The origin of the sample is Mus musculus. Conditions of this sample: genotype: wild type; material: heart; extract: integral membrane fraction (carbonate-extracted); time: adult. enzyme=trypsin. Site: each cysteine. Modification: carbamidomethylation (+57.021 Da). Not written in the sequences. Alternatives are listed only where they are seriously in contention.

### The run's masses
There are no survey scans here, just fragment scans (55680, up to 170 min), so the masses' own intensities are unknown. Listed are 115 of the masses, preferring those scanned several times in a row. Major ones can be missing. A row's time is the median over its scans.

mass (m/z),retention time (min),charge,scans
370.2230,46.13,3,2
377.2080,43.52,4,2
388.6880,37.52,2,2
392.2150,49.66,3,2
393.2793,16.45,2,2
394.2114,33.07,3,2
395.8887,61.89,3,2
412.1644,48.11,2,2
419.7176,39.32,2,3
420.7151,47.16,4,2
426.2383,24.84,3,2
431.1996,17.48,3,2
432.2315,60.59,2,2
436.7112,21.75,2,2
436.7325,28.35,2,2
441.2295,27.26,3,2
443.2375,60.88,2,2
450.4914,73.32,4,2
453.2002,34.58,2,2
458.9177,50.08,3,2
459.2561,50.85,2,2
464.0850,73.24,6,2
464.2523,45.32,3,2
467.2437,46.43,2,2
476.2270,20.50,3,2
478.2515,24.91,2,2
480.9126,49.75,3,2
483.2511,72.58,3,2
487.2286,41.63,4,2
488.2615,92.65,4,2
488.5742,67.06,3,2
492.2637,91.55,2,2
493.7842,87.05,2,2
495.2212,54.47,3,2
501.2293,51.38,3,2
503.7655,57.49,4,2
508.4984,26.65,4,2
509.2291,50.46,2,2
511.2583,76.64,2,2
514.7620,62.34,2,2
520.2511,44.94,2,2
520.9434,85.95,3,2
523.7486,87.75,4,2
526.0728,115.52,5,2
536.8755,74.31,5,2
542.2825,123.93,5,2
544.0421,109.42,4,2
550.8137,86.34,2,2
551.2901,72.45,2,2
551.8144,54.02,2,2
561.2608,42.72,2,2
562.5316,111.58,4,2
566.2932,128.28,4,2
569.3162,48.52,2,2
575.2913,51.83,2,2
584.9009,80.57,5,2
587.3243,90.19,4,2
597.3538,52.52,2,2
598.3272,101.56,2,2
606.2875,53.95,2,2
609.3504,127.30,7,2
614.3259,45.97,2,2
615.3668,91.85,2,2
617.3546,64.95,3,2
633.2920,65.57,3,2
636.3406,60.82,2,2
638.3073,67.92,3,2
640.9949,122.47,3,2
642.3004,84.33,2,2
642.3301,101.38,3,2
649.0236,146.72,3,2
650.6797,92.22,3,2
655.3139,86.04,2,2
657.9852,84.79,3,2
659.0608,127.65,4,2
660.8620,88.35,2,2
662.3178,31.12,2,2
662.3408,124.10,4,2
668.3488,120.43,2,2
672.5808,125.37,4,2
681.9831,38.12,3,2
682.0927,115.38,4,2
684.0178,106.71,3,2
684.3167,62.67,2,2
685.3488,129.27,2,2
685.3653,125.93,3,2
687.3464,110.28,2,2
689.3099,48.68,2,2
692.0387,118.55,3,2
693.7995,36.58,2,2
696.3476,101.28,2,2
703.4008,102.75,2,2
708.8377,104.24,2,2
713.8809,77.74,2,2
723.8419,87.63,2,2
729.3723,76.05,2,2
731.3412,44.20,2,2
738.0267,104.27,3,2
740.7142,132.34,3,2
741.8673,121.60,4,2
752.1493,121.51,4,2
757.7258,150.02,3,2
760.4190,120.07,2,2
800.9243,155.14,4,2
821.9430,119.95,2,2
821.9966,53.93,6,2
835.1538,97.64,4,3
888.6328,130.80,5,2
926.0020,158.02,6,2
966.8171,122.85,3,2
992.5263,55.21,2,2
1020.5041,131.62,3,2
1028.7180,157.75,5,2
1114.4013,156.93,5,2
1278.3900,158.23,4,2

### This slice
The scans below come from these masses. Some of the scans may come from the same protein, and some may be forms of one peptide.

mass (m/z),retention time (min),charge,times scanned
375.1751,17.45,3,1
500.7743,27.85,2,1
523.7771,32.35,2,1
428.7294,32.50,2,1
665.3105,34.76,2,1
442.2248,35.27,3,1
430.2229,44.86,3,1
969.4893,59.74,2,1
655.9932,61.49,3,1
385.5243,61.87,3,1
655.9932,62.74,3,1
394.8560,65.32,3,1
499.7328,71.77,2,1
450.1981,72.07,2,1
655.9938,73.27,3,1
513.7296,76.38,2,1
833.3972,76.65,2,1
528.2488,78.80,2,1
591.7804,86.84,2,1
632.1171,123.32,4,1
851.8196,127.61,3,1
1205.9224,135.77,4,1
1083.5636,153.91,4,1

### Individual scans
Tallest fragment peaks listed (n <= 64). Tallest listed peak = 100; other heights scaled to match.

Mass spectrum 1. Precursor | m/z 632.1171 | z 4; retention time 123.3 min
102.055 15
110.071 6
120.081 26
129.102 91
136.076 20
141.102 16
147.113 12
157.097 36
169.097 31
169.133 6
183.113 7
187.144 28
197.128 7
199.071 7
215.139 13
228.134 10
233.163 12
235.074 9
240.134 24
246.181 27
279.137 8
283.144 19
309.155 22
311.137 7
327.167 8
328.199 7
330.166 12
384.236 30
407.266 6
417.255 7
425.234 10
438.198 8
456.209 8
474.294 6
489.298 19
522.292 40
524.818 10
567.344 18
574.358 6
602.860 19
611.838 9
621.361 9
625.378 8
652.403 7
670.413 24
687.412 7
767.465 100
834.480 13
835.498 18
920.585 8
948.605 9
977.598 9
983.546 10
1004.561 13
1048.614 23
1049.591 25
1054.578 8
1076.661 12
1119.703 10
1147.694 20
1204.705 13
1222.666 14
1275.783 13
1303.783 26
Interpreted peaks: 147.113 y1 +K, 246.181 y2 +V, 474.294 y4 +LD, 670.413 y6 +PV, 767.465 y7 +P, 384.236 y7 2+, 983.546 y9 +SE, 1054.578 y10 +A, 1222.666 y12 +PA, 611.838 y12 2+, 157.097 b2 +GV, 228.134 b3 +A, 625.378 b7, 948.605 b10 +PLL, 1076.661 b11 +Q, 567.344 b12 2+ +G, 1204.705 b13 +A, 602.860 b13 2+, 1303.783 b14 +V, 129.102 a2, 1275.783 a14, 141.102 internal PA-CO, 169.097 internal PA, 169.133 internal VP-CO, 197.128 internal VP, 240.134 internal PAA, 327.167 internal PAAS, 407.266 internal PPVL, 456.209 internal PAASE, 522.292 internal PPVLD, 621.361 internal PPVLDV, 102.055 immonium E
Proposed peptide: GVAGALRPLLQGAVPAASEPPVLDVK, confident

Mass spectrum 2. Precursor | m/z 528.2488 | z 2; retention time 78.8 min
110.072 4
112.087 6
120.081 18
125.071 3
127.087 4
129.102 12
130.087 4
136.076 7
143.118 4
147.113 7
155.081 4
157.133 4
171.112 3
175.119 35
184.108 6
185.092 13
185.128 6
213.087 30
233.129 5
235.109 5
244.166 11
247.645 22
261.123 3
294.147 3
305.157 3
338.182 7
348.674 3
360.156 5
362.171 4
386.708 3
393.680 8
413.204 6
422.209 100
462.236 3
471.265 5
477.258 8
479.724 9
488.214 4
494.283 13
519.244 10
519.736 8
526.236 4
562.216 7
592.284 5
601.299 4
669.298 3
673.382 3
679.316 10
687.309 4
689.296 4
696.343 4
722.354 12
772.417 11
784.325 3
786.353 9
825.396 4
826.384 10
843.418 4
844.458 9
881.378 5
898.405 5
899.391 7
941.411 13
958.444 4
Interpreted peaks: 175.119 y1 +R, 494.283 y3 +YR, 305.157 y4 2+ +D, 696.343 y5 +S, 348.674 y5 2+, 843.418 y6 +F, 422.209 y6 2+, 958.444 y7 +D, 479.724 y7 2+, 213.087 b2 +PD, 360.156 b3 +F, 562.216 b5 +SD, 881.378 b7 +YR, 477.258 y3-NH3, 592.284 y4-NH3, 679.316 y5-NH3, 825.396 y6-H2O, 826.384 y6-NH3, 413.204 y6-H2O 2+, 941.411 y7-NH3, 185.092 a2, 519.244 p-H2O 2+, 519.736 p-NH3 2+, 235.109 internal FS, 112.087 immonium R-NH3, 120.081 immonium F, 136.076 immonium Y
Proposed peptide: PDFSDYRR, confident

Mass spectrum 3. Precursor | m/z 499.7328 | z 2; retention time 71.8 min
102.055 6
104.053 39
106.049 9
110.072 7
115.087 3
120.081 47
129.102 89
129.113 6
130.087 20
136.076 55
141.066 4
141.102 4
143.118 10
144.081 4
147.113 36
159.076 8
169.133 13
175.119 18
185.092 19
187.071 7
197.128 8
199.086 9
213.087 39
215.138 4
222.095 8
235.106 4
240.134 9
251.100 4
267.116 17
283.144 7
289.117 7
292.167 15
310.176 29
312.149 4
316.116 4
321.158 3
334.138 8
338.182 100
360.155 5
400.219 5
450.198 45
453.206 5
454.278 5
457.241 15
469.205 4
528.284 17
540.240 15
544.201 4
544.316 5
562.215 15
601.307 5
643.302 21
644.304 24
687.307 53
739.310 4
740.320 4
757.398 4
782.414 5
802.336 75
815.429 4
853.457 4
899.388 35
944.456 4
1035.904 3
Interpreted peaks: 175.119 y1 +R, 338.182 y2 +Y, 453.206 y3 +D, 540.240 y4 +S, 687.307 y5 +F, 802.336 y6 +D, 899.388 y7 +P, 450.198 y7 2+, 197.128 b2 +VP, 321.158 y2-NH3, 169.133 a2, 185.092 internal PD-CO, 213.087 internal PD, 235.106 internal FS, 360.155 internal PDF, 562.215 internal PDFSD, 120.081 immonium F, 129.113 immonium R, 136.076 immonium Y
Proposed peptide: VPDFSDYR, confident

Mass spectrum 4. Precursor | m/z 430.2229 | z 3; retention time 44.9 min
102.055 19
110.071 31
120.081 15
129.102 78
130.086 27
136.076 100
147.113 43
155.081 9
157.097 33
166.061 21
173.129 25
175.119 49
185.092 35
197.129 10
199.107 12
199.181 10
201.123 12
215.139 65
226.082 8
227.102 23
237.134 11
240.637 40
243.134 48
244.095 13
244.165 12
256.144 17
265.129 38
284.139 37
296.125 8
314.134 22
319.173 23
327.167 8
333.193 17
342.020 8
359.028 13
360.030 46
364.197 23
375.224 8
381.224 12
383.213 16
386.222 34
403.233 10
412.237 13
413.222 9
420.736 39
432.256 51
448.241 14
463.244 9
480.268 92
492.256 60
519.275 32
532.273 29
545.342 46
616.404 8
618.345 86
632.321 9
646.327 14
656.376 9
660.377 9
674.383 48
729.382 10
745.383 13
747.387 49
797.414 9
Interpreted peaks: 175.119 y1 +R, 383.213 y3 +AH, 480.268 y4 +P, 240.637 y4 2+, 166.061 b1 +[Formyl]-H, 265.129 b2 +V, 364.197 b3 +V, 492.256 b4 +Q, 646.327 b6 +PG, 237.134 a2, 110.071 immonium H, 136.076 immonium Y
Proposed peptide: [Formyl]-HVVQPGYPAHR, likely

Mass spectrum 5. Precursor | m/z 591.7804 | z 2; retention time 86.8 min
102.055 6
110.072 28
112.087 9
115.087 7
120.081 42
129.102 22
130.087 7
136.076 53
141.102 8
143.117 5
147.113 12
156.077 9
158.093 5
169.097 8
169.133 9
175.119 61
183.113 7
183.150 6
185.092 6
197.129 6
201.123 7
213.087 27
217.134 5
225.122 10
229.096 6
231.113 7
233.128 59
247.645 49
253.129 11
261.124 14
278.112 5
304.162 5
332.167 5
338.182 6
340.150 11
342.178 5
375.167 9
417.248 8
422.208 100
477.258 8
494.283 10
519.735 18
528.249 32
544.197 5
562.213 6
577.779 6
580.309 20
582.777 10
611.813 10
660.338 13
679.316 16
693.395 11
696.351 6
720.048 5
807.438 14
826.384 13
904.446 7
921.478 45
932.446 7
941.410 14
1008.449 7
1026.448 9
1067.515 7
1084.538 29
Relative to scan 2, the neutral mass is about 127.06 Da heavier. Shared peaks include that scan's y1, y3 and y6 2+. Moved by the same mass: that scan's b2 to 340.150 (b3 here), b7 to 1008.449 (b8 here).
Interpreted peaks: 175.119 y1 +R, 494.283 y3 +YR, 422.208 y6 2+ +FSD, 528.249 y8 2+ +PD, 225.122 b2 +[Formyl]-VP, 340.150 b3 +D, 1008.449 b8, 158.093 y1-NH3, 477.258 y3-NH3, 679.316 y5-NH3, 826.384 y6-NH3, 941.410 y7-NH3, 519.735 y8-NH3 2+, 197.129 a2, 582.777 p-H2O 2+, 185.092 internal PD-CO, 213.087 internal PD, 562.213 internal PDFSD, 112.087 immonium R-NH3, 120.081 immonium F, 136.076 immonium Y
Proposed peptide: [Formyl]-VPDFSDYRR, probable

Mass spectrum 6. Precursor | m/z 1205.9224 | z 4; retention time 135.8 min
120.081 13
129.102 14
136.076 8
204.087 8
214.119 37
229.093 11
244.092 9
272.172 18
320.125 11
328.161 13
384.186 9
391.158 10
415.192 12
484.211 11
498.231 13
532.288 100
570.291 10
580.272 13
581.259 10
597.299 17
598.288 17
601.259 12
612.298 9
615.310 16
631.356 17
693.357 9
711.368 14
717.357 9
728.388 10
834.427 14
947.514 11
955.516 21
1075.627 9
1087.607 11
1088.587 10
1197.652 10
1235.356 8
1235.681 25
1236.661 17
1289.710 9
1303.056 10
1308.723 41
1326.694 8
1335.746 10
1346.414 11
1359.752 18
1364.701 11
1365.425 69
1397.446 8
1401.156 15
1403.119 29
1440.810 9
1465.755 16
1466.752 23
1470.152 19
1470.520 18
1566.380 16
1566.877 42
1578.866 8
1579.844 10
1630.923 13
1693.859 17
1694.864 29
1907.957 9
Interpreted peaks: nothing assigned
Proposed peptide: unassigned

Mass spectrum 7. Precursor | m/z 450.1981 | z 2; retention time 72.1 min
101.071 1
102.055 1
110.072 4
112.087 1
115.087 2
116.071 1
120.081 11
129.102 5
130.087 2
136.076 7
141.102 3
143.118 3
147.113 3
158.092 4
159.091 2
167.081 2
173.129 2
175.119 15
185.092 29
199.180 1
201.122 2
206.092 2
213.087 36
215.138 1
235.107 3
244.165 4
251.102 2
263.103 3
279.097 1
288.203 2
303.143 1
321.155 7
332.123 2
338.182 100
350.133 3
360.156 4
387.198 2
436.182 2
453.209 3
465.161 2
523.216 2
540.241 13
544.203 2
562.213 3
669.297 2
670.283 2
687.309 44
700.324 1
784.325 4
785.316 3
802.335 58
Relative to scan 3, this peptide measures about 99.07 Da lighter. The peaks in common include scan 3's y1, y2, y3, y4, y5 and y6.
Interpreted peaks: 175.119 y1 +R, 338.182 y2 +Y, 453.209 y3 +D, 540.241 y4 +S, 687.309 y5 +F, 802.335 y6 +D, 213.087 b2 +PD, 360.156 b3 +F, 562.213 b5 +SD, 158.092 y1-NH3, 321.155 y2-NH3, 436.182 y3-NH3, 523.216 y4-NH3, 669.297 y5-H2O, 670.283 y5-NH3, 784.325 y6-H2O, 785.316 y6-NH3, 544.203 b5-H2O, 185.092 a2, 235.107 internal FS, 251.102 internal DY-CO, 263.103 internal DF, 279.097 internal DY, 332.123 internal DFS-H2O, 350.133 internal DFS, 465.161 internal DFSD, 112.087 immonium R-NH3, 120.081 immonium F, 136.076 immonium Y
Proposed peptide: PDFSDYR, confident

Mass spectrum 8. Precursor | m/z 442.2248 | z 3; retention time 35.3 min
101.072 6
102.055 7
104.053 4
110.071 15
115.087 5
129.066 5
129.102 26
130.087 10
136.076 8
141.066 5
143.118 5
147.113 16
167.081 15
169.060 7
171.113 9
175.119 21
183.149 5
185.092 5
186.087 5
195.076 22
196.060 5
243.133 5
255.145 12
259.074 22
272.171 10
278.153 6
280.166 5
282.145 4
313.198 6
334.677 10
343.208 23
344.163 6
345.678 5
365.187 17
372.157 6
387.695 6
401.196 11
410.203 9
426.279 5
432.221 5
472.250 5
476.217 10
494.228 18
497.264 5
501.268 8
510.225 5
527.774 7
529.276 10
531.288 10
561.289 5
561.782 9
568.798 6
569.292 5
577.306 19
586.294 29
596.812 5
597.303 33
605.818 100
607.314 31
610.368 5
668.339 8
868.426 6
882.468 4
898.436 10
Interpreted peaks: 175.119 y1 +R, 432.221 y3 +QE, 531.288 y4 +V, 334.677 y5 2+ +H, 186.087 b2 +GQ, 497.264 y8-H2O 2+, 561.289 y9-H2O 2+, 561.782 y9-NH3 2+, 169.060 b2-NH3, 101.072 immonium Q, 102.055 immonium E, 110.071 immonium H
Proposed peptide: GQQETLHVQER, probable
Further peaks fit a co-eluting peptide: LGVRPSQGGEAPR, charge 3, m/z 441.91; its peaks: 171.113 b2, 272.171 y2, 343.208 y3, 426.279 b4, 472.250 y4, 529.276 y5, 586.294 y6, 610.368 b6, 898.436 y9

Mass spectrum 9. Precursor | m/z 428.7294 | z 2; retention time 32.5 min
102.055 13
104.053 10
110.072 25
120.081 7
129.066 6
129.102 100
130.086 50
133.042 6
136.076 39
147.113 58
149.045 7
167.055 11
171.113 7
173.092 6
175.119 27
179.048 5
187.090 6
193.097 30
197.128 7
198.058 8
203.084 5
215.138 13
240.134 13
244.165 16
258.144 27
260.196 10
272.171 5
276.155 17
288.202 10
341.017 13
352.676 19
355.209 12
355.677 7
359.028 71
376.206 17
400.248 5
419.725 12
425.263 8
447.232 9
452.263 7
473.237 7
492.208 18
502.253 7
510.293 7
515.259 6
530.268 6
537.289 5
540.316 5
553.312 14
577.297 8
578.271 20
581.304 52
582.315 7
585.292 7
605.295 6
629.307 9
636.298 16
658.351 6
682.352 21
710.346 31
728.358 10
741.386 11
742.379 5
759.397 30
Interpreted peaks: 147.113 y1 +K, 276.155 y2 +E, 502.253 y4 +PE, 658.351 y5 +R, 759.397 y6 +T, 355.209 b3 +PTR, 452.263 b4 +P, 581.304 b5 +E, 710.346 b6 +E, 355.677 b6 2+, 129.102 y1-H2O, 130.086 y1-NH3, 258.144 y2-H2O, 741.386 y6-H2O, 742.379 y6-NH3, 171.113 a2, 553.312 a5, 682.352 a6, 419.725 p-H2O 2+, 102.055 immonium E
Proposed peptide: PTRPEEK, confident

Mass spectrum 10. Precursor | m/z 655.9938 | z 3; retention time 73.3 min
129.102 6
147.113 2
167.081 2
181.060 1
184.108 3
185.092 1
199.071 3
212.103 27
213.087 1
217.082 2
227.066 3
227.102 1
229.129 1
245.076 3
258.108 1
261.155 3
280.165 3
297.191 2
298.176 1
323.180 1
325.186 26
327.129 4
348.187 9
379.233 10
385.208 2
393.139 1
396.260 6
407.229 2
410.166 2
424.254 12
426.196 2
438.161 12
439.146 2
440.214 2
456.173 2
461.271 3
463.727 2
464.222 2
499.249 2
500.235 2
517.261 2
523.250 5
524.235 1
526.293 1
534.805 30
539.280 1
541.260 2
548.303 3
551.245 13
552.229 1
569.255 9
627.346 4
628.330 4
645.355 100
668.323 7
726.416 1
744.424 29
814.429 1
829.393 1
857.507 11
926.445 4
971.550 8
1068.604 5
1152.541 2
Interpreted peaks: 147.113 y1 +K, 829.393 y7, 926.445 y8 +P, 463.727 y8 2+, 1152.541 y10 +PE, 258.108 b2 +[Formyl]-TQ, 814.429 b7, 129.102 y1-H2O, 327.129 b3-H2O, 426.196 b4-H2O, 539.280 b5-H2O, 668.323 b12-H2O 2+
Proposed peptide: [Formyl]-TQSVLKEPEPTDTTTYK, unlikely; TQS[Formyl]VLKEPEPTDTTTYK, unlikely
Positional isomers that this scan does not fully resolve.

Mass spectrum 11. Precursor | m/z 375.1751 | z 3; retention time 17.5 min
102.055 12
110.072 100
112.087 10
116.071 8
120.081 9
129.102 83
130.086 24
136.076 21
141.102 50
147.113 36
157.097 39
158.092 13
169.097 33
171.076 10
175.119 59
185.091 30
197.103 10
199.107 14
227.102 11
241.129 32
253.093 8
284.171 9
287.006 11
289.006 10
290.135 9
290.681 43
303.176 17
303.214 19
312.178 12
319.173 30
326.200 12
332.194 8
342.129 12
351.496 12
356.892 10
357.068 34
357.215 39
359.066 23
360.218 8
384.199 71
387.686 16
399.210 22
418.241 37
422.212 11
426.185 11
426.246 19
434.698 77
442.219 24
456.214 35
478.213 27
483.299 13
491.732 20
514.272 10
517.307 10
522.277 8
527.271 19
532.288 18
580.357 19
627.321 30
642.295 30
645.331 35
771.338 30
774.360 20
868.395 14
Interpreted peaks: 175.119 y1 +R, 312.178 y2 +H, 399.210 y3 +S, 527.271 y4 +Q, 642.295 y5 +D, 771.338 y6 +E, 868.395 y7 +P, 434.698 y7 2+, 290.135 y7 3+, 478.213 y8 2+ +S, 351.496 y9 3+ +P, 169.097 b2 +AP, 158.092 y1-NH3, 426.185 y7-NH3 2+, 141.102 a2, 342.129 internal PED, 102.055 immonium E, 110.072 immonium H, 112.087 immonium R-NH3
Proposed peptide: APSPEDQSHR, confident

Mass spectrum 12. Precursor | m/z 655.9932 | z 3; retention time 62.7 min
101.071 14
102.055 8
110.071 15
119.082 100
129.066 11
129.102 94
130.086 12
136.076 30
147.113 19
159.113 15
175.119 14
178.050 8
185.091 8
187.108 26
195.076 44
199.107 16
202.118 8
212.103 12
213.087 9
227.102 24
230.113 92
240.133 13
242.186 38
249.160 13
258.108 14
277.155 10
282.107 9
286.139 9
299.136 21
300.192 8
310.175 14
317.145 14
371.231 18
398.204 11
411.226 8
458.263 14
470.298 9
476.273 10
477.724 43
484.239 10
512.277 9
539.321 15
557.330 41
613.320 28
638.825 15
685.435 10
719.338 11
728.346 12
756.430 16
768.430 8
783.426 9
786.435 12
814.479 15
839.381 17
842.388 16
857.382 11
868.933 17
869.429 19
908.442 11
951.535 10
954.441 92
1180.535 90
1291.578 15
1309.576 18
Interpreted peaks: 147.113 y1 +K, 310.175 y2 +Y, 411.226 y3 +T, 613.320 y5 +TT, 728.346 y6 +D, 857.382 y7 +T[Formyl], 954.441 y8 +P, 477.724 y8 2+, 1180.535 y10 +PE, 1309.576 y11 +E, 719.338 y12 2+ +K, 868.933 y15 2+ +SVL, 230.113 b2 +TQ, 317.145 b3 +S, 786.435 b7, 129.102 y1-H2O, 130.086 y1-NH3, 839.381 y7-H2O, 1291.578 y11-H2O, 212.103 b2-H2O, 213.087 b2-NH3, 299.136 b3-H2O, 398.204 b4-H2O, 768.430 b7-H2O, 202.118 a2, 159.113 internal SV-CO, 187.108 internal SV, 199.107 internal EP-CO, 227.102 internal EP, 242.186 internal LK, 300.192 internal SVL, 371.231 internal LKE, 470.298 internal VLKE, 484.239 internal KEPE, 101.071 immonium Q, 102.055 immonium E, 136.076 immonium Y, 869.429 y15 2+ iso1
Proposed peptide: TQSVLKEPEPT[Formyl]DTTTYK, probable

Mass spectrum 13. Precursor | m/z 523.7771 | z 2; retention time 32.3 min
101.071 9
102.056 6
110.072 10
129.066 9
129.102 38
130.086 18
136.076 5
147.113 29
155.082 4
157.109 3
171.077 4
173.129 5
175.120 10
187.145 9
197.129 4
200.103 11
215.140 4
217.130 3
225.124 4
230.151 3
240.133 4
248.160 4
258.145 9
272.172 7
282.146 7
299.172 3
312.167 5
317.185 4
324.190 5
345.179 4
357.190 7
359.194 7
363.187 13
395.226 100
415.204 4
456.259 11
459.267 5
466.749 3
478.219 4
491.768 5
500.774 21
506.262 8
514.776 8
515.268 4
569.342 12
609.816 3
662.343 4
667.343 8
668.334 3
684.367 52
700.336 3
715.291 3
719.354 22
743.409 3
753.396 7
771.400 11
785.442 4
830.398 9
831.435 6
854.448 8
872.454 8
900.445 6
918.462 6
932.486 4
Interpreted peaks: 147.113 y1 +K, 363.187 y3 +ST[Formyl], 478.219 y4 +D, 357.190 b3 +RAE, 456.259 b4 +V, 569.342 b5 +L, 684.367 b6 +D, 771.400 b7 +S, 900.445 b8 +T[Formyl], 129.102 y1-H2O, 130.086 y1-NH3, 258.145 y2-H2O, 345.179 y3-H2O, 667.343 b6-NH3, 753.396 b7-H2O, 743.409 a7, 872.454 a8, 514.776 p-H2O 2+, 515.268 p-NH3 2+, 102.056 immonium E
Proposed peptide: RAEVLDST[Formyl]K, likely; RAEVLDS[Formyl]TK, unlikely
Positional isomers that this scan does not fully resolve.

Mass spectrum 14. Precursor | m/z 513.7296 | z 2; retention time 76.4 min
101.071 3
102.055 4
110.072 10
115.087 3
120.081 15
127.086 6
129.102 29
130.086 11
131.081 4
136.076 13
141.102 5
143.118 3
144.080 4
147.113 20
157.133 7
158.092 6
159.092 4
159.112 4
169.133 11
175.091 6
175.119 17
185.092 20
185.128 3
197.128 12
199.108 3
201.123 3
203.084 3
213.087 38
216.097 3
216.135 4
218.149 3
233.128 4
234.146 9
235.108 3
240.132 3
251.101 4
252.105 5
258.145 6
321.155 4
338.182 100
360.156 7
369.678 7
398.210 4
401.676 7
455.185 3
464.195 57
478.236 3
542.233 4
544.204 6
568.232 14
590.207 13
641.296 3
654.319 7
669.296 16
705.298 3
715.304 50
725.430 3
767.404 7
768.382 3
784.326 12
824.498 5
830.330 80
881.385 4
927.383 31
Relative to scan 3, the neutral mass is about 27.99 Da heavier. The peaks in common include scan 3's b2, y1 and y2. Shifted by that mass, divided by the ion's charge: scan 3's y4 to 568.232, y5 to 715.304, y6 to 830.330, y7 to 927.383, y7 2+ to 464.195.
Interpreted peaks: 175.119 y1 +R, 338.182 y2 +Y, 568.232 y4 +S[Formyl]D, 715.304 y5 +F, 830.330 y6 +D, 927.383 y7 +P, 464.195 y7 2+, 197.128 b2 +VP, 158.092 y1-NH3, 321.155 y2-NH3, 455.185 y7-H2O 2+, 169.133 a2, 185.092 internal PD-CO, 213.087 internal PD, 360.156 internal PDF, 590.207 internal PDFS[Formyl]D, 120.081 immonium F, 136.076 immonium Y
Proposed peptide: VPDFS[Formyl]DYR, probable

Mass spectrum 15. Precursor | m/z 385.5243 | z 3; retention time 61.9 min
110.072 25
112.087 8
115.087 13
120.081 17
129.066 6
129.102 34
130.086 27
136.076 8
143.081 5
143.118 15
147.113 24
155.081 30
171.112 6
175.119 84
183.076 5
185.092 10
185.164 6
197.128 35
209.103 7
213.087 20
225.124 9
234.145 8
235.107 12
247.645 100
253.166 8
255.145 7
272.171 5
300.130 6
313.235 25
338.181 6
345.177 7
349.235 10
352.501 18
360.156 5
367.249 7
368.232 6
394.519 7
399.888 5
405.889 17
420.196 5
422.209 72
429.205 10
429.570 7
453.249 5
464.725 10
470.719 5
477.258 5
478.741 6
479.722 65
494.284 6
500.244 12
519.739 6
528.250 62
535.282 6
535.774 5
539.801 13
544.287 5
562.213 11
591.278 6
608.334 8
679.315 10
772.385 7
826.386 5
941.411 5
Compared with scan 5, the neutral mass is about 28.00 Da lighter. The peaks in common include that scan's y1, y3, y6 2+ and y8 2+. Shifted by that mass: that scan's b2 to 197.128.
Interpreted peaks: 175.119 y1 +R, 494.284 y3 +YR, 247.645 y3 2+, 422.209 y6 2+ +FSD, 479.722 y7 2+ +D, 528.250 y8 2+ +P, 352.501 y8 3+, 197.128 b2 +VP, 477.258 y3-NH3, 679.315 y5-NH3, 826.386 y6-NH3, 941.411 y7-NH3, 470.719 y7-H2O 2+, 519.739 y8-NH3 2+, 185.092 internal PD-CO, 213.087 internal PD, 235.107 internal FS, 360.156 internal PDF, 562.213 internal PDFSD, 112.087 immonium R-NH3, 120.081 immonium F, 136.076 immonium Y
Proposed peptide: VPDFSDYRR, confident

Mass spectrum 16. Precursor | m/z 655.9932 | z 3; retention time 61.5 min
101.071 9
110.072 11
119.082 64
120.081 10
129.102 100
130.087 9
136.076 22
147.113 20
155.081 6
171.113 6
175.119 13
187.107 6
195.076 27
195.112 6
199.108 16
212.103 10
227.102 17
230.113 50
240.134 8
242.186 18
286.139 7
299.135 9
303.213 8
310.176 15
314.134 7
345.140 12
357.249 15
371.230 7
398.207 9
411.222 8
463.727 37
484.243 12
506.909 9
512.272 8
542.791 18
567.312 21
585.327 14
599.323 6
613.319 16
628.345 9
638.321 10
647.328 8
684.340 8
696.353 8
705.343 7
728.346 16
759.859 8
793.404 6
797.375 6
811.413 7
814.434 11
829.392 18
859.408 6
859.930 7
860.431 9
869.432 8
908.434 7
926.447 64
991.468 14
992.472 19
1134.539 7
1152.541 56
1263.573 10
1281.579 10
The same precursor as scan 12. A modification may sit on another residue here, which would move the fragments between the two sites. The peaks in common include that scan's b2, y1, y2, y3, y5 and y6.
Interpreted peaks: 147.113 y1 +K, 310.176 y2 +Y, 411.222 y3 +T, 512.272 y4 +T, 613.319 y5 +T, 728.346 y6 +D, 829.392 y7 +T, 926.447 y8 +P, 463.727 y8 2+, 1152.541 y10 +PE, 1281.579 y11 +E, 705.343 y12 2+ +K, 811.413 y14 2+ +VL, 230.113 b2 +TQ, 345.140 b3 +S[Formyl], 814.434 b7, 129.102 y1-H2O, 130.087 y1-NH3, 908.434 y8-H2O, 1134.539 y10-H2O, 1263.573 y11-H2O, 859.930 y15-H2O 2+, 212.103 b2-H2O, 171.113 internal PT-CO, 199.108 internal PT, 227.102 internal EP, 242.186 internal LK, 314.134 internal PTD, 371.230 internal LKE, 484.243 internal KEPE, 101.071 immonium Q, 136.076 immonium Y, 860.431 y15-H2O 2+ iso1
Proposed peptide: TQS[Formyl]VLKEPEPTDTTTYK, likely; TQSVLK[Formyl]EPEPTDTTTYK, unlikely
Positional isomers that this scan does not fully resolve.

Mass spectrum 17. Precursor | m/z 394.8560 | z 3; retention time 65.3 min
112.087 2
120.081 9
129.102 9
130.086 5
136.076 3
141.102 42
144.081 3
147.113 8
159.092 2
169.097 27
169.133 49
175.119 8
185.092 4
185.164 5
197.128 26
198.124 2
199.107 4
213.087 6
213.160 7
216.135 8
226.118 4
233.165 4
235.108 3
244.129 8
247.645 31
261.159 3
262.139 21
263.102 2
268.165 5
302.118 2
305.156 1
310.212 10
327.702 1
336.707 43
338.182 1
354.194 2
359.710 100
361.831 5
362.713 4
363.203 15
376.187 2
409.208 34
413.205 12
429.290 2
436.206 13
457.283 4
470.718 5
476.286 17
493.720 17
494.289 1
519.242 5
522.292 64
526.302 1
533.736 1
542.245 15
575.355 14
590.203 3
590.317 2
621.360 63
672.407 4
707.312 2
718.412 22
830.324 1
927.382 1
Compared with scan 15, this peptide measures about 28.00 Da heavier. Shared peaks include that scan's b2, y1 and y3 2+. Shifted by that mass, divided by the ion's charge: that scan's y6 2+ to 436.206, y7 2+ to 493.720, y8 2+ to 542.245, y8 3+ to 361.831.
Interpreted peaks: 175.119 y1 +R, 247.645 y3 2+ +YR, 305.156 y4 2+ +D, 436.206 y6 2+ +FS[Formyl], 493.720 y7 2+ +D, 542.245 y8 2+ +P, 361.831 y8 3+, 197.128 b2 +VP, 707.312 y5-NH3, 533.736 y8-NH3 2+, 169.133 a2, 112.087 immonium R-NH3, 120.081 immonium F, 136.076 immonium Y
Proposed peptide: VPDFS[Formyl]DYRR, probable

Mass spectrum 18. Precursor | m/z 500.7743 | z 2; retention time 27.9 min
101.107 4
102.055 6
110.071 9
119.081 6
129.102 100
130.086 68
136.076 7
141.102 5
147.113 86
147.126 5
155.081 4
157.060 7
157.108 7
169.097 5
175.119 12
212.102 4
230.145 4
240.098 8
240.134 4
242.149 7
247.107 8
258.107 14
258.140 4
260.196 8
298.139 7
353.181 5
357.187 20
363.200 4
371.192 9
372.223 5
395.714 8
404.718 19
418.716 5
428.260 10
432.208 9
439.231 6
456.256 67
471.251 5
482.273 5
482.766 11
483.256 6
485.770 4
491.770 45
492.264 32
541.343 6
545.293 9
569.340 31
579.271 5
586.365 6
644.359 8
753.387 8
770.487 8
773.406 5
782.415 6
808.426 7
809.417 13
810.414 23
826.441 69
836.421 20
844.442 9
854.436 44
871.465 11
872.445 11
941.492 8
Interpreted peaks: 147.113 y1 +K, 432.208 y4 +D[Dehydrated]ST, 545.293 y5 +L, 644.359 y6 +V, 773.406 y7 +E, 844.442 y8 +A, 357.187 b3 +RAE, 456.256 b4 +V, 569.340 b5 +L, 753.387 b7 +D[Dehydrated]S, 854.436 b8 +T, 129.102 y1-H2O, 130.086 y1-NH3, 439.231 b4-NH3, 836.421 b8-H2O, 418.716 b8-H2O 2+, 428.260 a4, 541.343 a5, 826.441 a8, 491.770 p-H2O 2+, 492.264 p-NH3 2+, 298.139 internal LD[Dehydrated]S, 101.107 immonium K, 102.055 immonium E
Proposed peptide: RAEVLD[Dehydrated]STK, possible; RAEVLDST[Dehydrated]K, unlikely; RAEVLDS[Dehydrated]TK, unlikely
Positional isomers that this scan does not fully resolve.

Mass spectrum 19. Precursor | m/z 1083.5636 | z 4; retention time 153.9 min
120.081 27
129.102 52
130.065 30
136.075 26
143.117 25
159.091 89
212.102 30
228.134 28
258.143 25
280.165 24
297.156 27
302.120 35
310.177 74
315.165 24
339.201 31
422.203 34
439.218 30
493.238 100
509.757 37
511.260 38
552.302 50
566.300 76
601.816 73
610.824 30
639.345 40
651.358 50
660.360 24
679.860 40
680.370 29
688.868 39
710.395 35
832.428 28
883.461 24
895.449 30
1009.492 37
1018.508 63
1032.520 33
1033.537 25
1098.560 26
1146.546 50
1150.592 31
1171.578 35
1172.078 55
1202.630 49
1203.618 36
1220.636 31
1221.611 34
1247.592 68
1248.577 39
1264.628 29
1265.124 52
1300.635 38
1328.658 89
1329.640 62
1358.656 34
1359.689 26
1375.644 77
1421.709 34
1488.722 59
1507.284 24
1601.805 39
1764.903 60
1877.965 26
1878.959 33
Interpreted peaks: 310.177 y2 +YK, 439.218 y3 +E, 552.302 y4 +L, 895.449 y7 +EDV, 1009.492 y8 +N, 1146.546 y9 +H, 1247.592 y10 +T, 1375.644 y11 +Q, 1488.722 y12 +I, 1601.805 y13 +L, 1764.903 y14 +Y, 1877.965 y15 +I, 1032.520 y16 2+ +W, 1171.578 y18 2+ +FM, 1264.628 y20 2+ +SV, 1328.658 y22 2+ +GA, 1421.709 y24 2+ +SV, 639.345 b6, 1220.636 b11, 610.824 b11 2+, 660.360 b12 2+ +V, 688.868 b13 2+ +G, 129.102 y1-H2O, 422.203 b4-H2O, 493.238 b5-H2O, 832.428 b8-H2O, 1018.508 b9-H2O, 509.757 b9-H2O 2+, 566.300 b10-H2O 2+, 1202.630 b11-H2O, 1203.618 b11-NH3, 601.816 b11-H2O 2+, 1359.689 b13-NH3, 679.860 b13-H2O 2+, 212.102 internal PN, 228.134 internal AVG, 258.143 internal GLS, 315.165 internal SVGA, 120.081 immonium F, 136.075 immonium Y, 159.091 immonium W, 1172.078 y18 2+ iso1, 1265.124 y20 2+ iso1, 1878.959 y15 iso1
Proposed peptide: EPVNAKPNWLAVGLSVGASVFMWIYLIQTHNEDVLEYK, confident

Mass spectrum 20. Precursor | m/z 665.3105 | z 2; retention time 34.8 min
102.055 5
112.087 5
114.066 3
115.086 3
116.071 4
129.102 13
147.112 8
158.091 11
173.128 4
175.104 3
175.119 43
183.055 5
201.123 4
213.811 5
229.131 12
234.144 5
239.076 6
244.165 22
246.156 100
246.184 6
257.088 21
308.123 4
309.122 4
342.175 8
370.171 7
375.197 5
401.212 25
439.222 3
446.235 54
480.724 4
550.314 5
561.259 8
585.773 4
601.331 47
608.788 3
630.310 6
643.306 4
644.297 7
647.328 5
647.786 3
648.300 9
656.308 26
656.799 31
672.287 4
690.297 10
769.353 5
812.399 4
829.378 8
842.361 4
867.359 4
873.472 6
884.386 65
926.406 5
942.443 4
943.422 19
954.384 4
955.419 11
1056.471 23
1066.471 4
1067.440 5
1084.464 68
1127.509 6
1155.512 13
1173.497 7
Interpreted peaks: 175.119 y1 +R, 246.156 y2 +A, 375.197 y3 +E, 446.235 y4 +A, 561.259 y5 +D, 690.297 y6 +E, 480.724 y8 2+ +NR, 257.088 b2 +[Formyl]-NN, 370.171 b3 +L, 769.353 b6 +NRE, 884.386 b7 +D, 955.419 b8 +A, 1084.464 b9 +E, 1155.512 b10 +A, 158.091 y1-NH3, 229.131 y2-NH3, 672.287 y6-H2O, 829.378 y7-NH3, 942.443 y8-H2O, 943.422 y8-NH3, 585.773 y10-NH3 2+, 239.076 b2-H2O, 867.359 b7-NH3, 1066.471 b9-H2O, 1067.440 b9-NH3, 342.175 a3, 1056.471 a9, 1127.509 a10, 656.308 p-H2O 2+, 656.799 p-NH3 2+, 102.055 immonium E, 112.087 immonium R-NH3
Proposed peptide: [Formyl]-NNLNREDAEAR, probable

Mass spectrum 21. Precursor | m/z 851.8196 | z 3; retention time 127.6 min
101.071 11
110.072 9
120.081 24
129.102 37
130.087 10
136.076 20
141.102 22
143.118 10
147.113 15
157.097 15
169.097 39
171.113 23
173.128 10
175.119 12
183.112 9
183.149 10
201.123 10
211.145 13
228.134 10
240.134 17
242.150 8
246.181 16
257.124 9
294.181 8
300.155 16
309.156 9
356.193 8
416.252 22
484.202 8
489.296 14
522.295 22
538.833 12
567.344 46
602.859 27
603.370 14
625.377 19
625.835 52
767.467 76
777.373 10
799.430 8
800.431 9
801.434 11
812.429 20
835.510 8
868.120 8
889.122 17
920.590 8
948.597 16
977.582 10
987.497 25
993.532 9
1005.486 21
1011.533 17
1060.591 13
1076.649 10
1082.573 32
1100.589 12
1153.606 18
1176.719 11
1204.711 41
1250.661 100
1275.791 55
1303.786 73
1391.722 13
Against scan 1, the neutral mass is about 28.00 Da heavier. Shared peaks include that scan's b11, b12 2+, b13, b13 2+, b14, y1, y2 and y7. Shifted by that mass, divided by the ion's charge: that scan's y9 to 1011.533, y10 to 1082.573, y12 to 1250.661, y12 2+ to 625.835.
Interpreted peaks: 147.113 y1 +K, 246.181 y2 +V, 767.467 y7, 1011.533 y9 +S[Formyl]E, 1082.573 y10 +A, 1153.606 y11 +A, 1250.661 y12 +P, 625.835 y12 2+, 157.097 b2 +GV, 228.134 b3 +A, 356.193 b5 +GA, 625.377 b7 +LR, 835.510 b9 +PL, 948.597 b10 +L, 1076.649 b11 +Q, 538.833 b11 2+, 567.344 b12 2+ +G, 1204.711 b13 +A, 602.859 b13 2+, 1303.786 b14 +V, 130.087 y1-NH3, 993.532 y9-H2O, 129.102 a2, 1176.719 a13, 1275.791 a14, 141.102 internal PA-CO, 143.118 internal VA-CO, 169.097 internal PA, 171.113 internal VA, 183.149 internal PL-CO, 211.145 internal PL, 240.134 internal PAA, 242.150 internal LQ, 257.124 internal QGA, 294.181 internal PPV, 484.202 internal PAAS[Formyl]E, 522.295 internal PPVLD, 101.071 immonium Q
Proposed peptide: GVAGALRPLLQGAVPAAS[Formyl]EPPVLDVK, probable

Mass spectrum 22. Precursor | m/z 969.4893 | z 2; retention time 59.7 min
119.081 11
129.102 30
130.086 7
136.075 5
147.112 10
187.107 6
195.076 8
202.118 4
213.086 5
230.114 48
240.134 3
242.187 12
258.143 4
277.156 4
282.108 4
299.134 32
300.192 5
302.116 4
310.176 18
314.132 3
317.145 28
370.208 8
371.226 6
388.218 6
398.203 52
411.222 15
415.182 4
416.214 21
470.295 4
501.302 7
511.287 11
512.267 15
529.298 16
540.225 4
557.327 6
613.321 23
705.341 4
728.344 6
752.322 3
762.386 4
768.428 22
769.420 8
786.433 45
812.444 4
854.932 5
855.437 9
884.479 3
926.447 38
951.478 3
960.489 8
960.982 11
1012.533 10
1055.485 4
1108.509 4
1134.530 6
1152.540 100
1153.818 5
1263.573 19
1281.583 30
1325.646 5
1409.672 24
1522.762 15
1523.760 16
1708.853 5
Relative to scan 12, this peptide measures about 27.99 Da lighter. The peaks in common include that scan's b2, b3, b7, y1, y2, y3, y5 and y6. Shifted by that mass, divided by the ion's charge: that scan's y8 to 926.447, y10 to 1152.540, y11 to 1281.583, y12 2+ to 705.341, y15 2+ to 854.932.
Interpreted peaks: 147.112 y1 +K, 310.176 y2 +Y, 411.222 y3 +T, 512.267 y4 +T, 613.321 y5 +T, 728.344 y6 +D, 926.447 y8 +PT, 1055.485 y9 +E, 1152.540 y10 +P, 1281.583 y11 +E, 1409.672 y12 +K, 705.341 y12 2+, 1522.762 y13 +L, 1708.853 y15 +SV, 854.932 y15 2+, 230.114 b2 +TQ, 317.145 b3 +S, 416.214 b4 +V, 529.298 b5 +L, 786.433 b7 +KE, 1012.533 b9 +PE, 1325.646 b12 +PTD, 129.102 y1-H2O, 130.086 y1-NH3, 1134.530 y10-H2O, 1263.573 y11-H2O, 213.086 b2-NH3, 299.134 b3-H2O, 398.203 b4-H2O, 511.287 b5-H2O, 768.428 b7-H2O, 202.118 a2, 388.218 a4, 501.302 a5, 960.489 p-H2O 2+, 960.982 p-NH3 2+, 187.107 internal SV, 240.134 internal KE-H2O, 242.187 internal LK, 258.143 internal KE, 300.192 internal SVL, 314.132 internal PTD, 371.226 internal LKE, 415.182 internal PTDT, 470.295 internal VLKE, 540.225 internal PEPTD, 136.075 immonium Y, 855.437 y15 2+ iso1, 1523.760 y13 iso1
Proposed peptide: TQSVLKEPEPTDTTTYK, confident

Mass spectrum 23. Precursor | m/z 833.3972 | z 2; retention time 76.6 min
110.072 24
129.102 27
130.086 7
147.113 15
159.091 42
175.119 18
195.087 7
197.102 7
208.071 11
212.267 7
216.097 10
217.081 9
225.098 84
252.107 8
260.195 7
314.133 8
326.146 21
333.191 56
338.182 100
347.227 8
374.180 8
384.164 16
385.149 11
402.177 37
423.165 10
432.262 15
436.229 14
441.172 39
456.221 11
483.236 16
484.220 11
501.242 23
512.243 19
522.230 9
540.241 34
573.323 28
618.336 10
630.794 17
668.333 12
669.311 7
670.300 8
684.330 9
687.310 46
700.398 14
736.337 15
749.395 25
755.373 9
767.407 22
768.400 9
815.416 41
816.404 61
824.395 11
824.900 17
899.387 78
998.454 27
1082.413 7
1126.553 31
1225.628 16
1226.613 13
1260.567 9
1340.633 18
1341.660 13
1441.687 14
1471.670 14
Relative to scan 3, the neutral mass is about 667.33 Da heavier. Shared peaks include that scan's y1, y2, y5 and y7.
Interpreted peaks: 175.119 y1 +R, 338.182 y2 +Y, 687.310 y5 +FSD, 899.387 y7 +PD, 998.454 y8 +V, 1225.628 y10 +VK, 1340.633 y11 +D, 1441.687 y12 +T, 225.098 b2 +SH, 326.146 b3 +T, 441.172 b4 +D, 540.241 b5 +V, 668.333 b6 +K, 767.407 b7 +V, 1126.553 b10 +PDF, 423.165 b4-H2O, 522.230 b5-H2O, 749.395 b7-H2O, 197.102 a2, 512.243 a5, 824.395 p-H2O 2+, 217.081 internal TD, 110.072 immonium H, 824.900 p-H2O 2+ iso1
Proposed peptide: SHTDVKVPDFSDYR, confident

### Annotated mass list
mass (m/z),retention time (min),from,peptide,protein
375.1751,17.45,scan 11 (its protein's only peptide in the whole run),APSPEDQSHR,Corin (rests on one peptide)
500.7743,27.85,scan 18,RAEVLD[Dehydrated]STK (site uncertain),Uqcrfs1
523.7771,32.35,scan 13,RAEVLDST[Formyl]K (site uncertain),Uqcrfs1
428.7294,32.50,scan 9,PTRPEEK,Uqcc2
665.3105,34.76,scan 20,[Formyl]-NNLNREDAEAR,Dcakd
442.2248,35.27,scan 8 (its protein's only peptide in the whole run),GQQETLHVQER,Slc25a23 (rests on one peptide)
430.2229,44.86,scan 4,[Formyl]-HVVQPGYPAHR (uncertain),"Dcakd, if the peptide is right"
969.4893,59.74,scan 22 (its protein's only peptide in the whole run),TQSVLKEPEPTDTTTYK,Ndufv3 (rests on one peptide)
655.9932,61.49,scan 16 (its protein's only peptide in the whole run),TQS[Formyl]VLKEPEPTDTTTYK (site uncertain),Ndufv3 (rests on one peptide)
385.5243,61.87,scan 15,VPDFSDYRR,Uqcrfs1
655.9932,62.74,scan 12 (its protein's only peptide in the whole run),TQSVLKEPEPT[Formyl]DTTTYK,Ndufv3 (rests on one peptide)
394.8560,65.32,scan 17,VPDFS[Formyl]DYRR,Uqcrfs1
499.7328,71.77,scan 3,VPDFSDYR,Uqcrfs1
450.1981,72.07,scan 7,PDFSDYR,Uqcrfs1
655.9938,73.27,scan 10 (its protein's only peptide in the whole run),[Formyl]-TQSVLKEPEPTDTTTYK (only a guess),"Ndufv3, if the peptide is right (rests on one peptide)"
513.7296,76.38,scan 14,VPDFS[Formyl]DYR,Uqcrfs1
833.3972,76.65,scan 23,SHTDVKVPDFSDYR,Uqcrfs1
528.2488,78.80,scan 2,PDFSDYRR,Uqcrfs1
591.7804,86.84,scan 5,[Formyl]-VPDFSDYRR,Uqcrfs1
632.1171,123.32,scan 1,GVAGALRPLLQGAVPAASEPPVLDVK,Uqcrfs1
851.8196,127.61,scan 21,GVAGALRPLLQGAVPAAS[Formyl]EPPVLDVK,Uqcrfs1
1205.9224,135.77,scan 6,unassigned,-
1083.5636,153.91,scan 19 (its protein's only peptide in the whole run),EPVNAKPNWLAVGLSVGASVFMWIYLIQTHNEDVLEYK,Ndufc1 (rests on one peptide)

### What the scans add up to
- Scans 1, 2, 3, 5, 7, 13, 14, 15, 17, 18, 21 and 23: 7 peptides of Cytochrome b-c1 complex subunit Rieske, mitochondrial (Uqcrfs1, Q9CR68). These scans cover residues 21-46 and 79-101 of its 274 residues.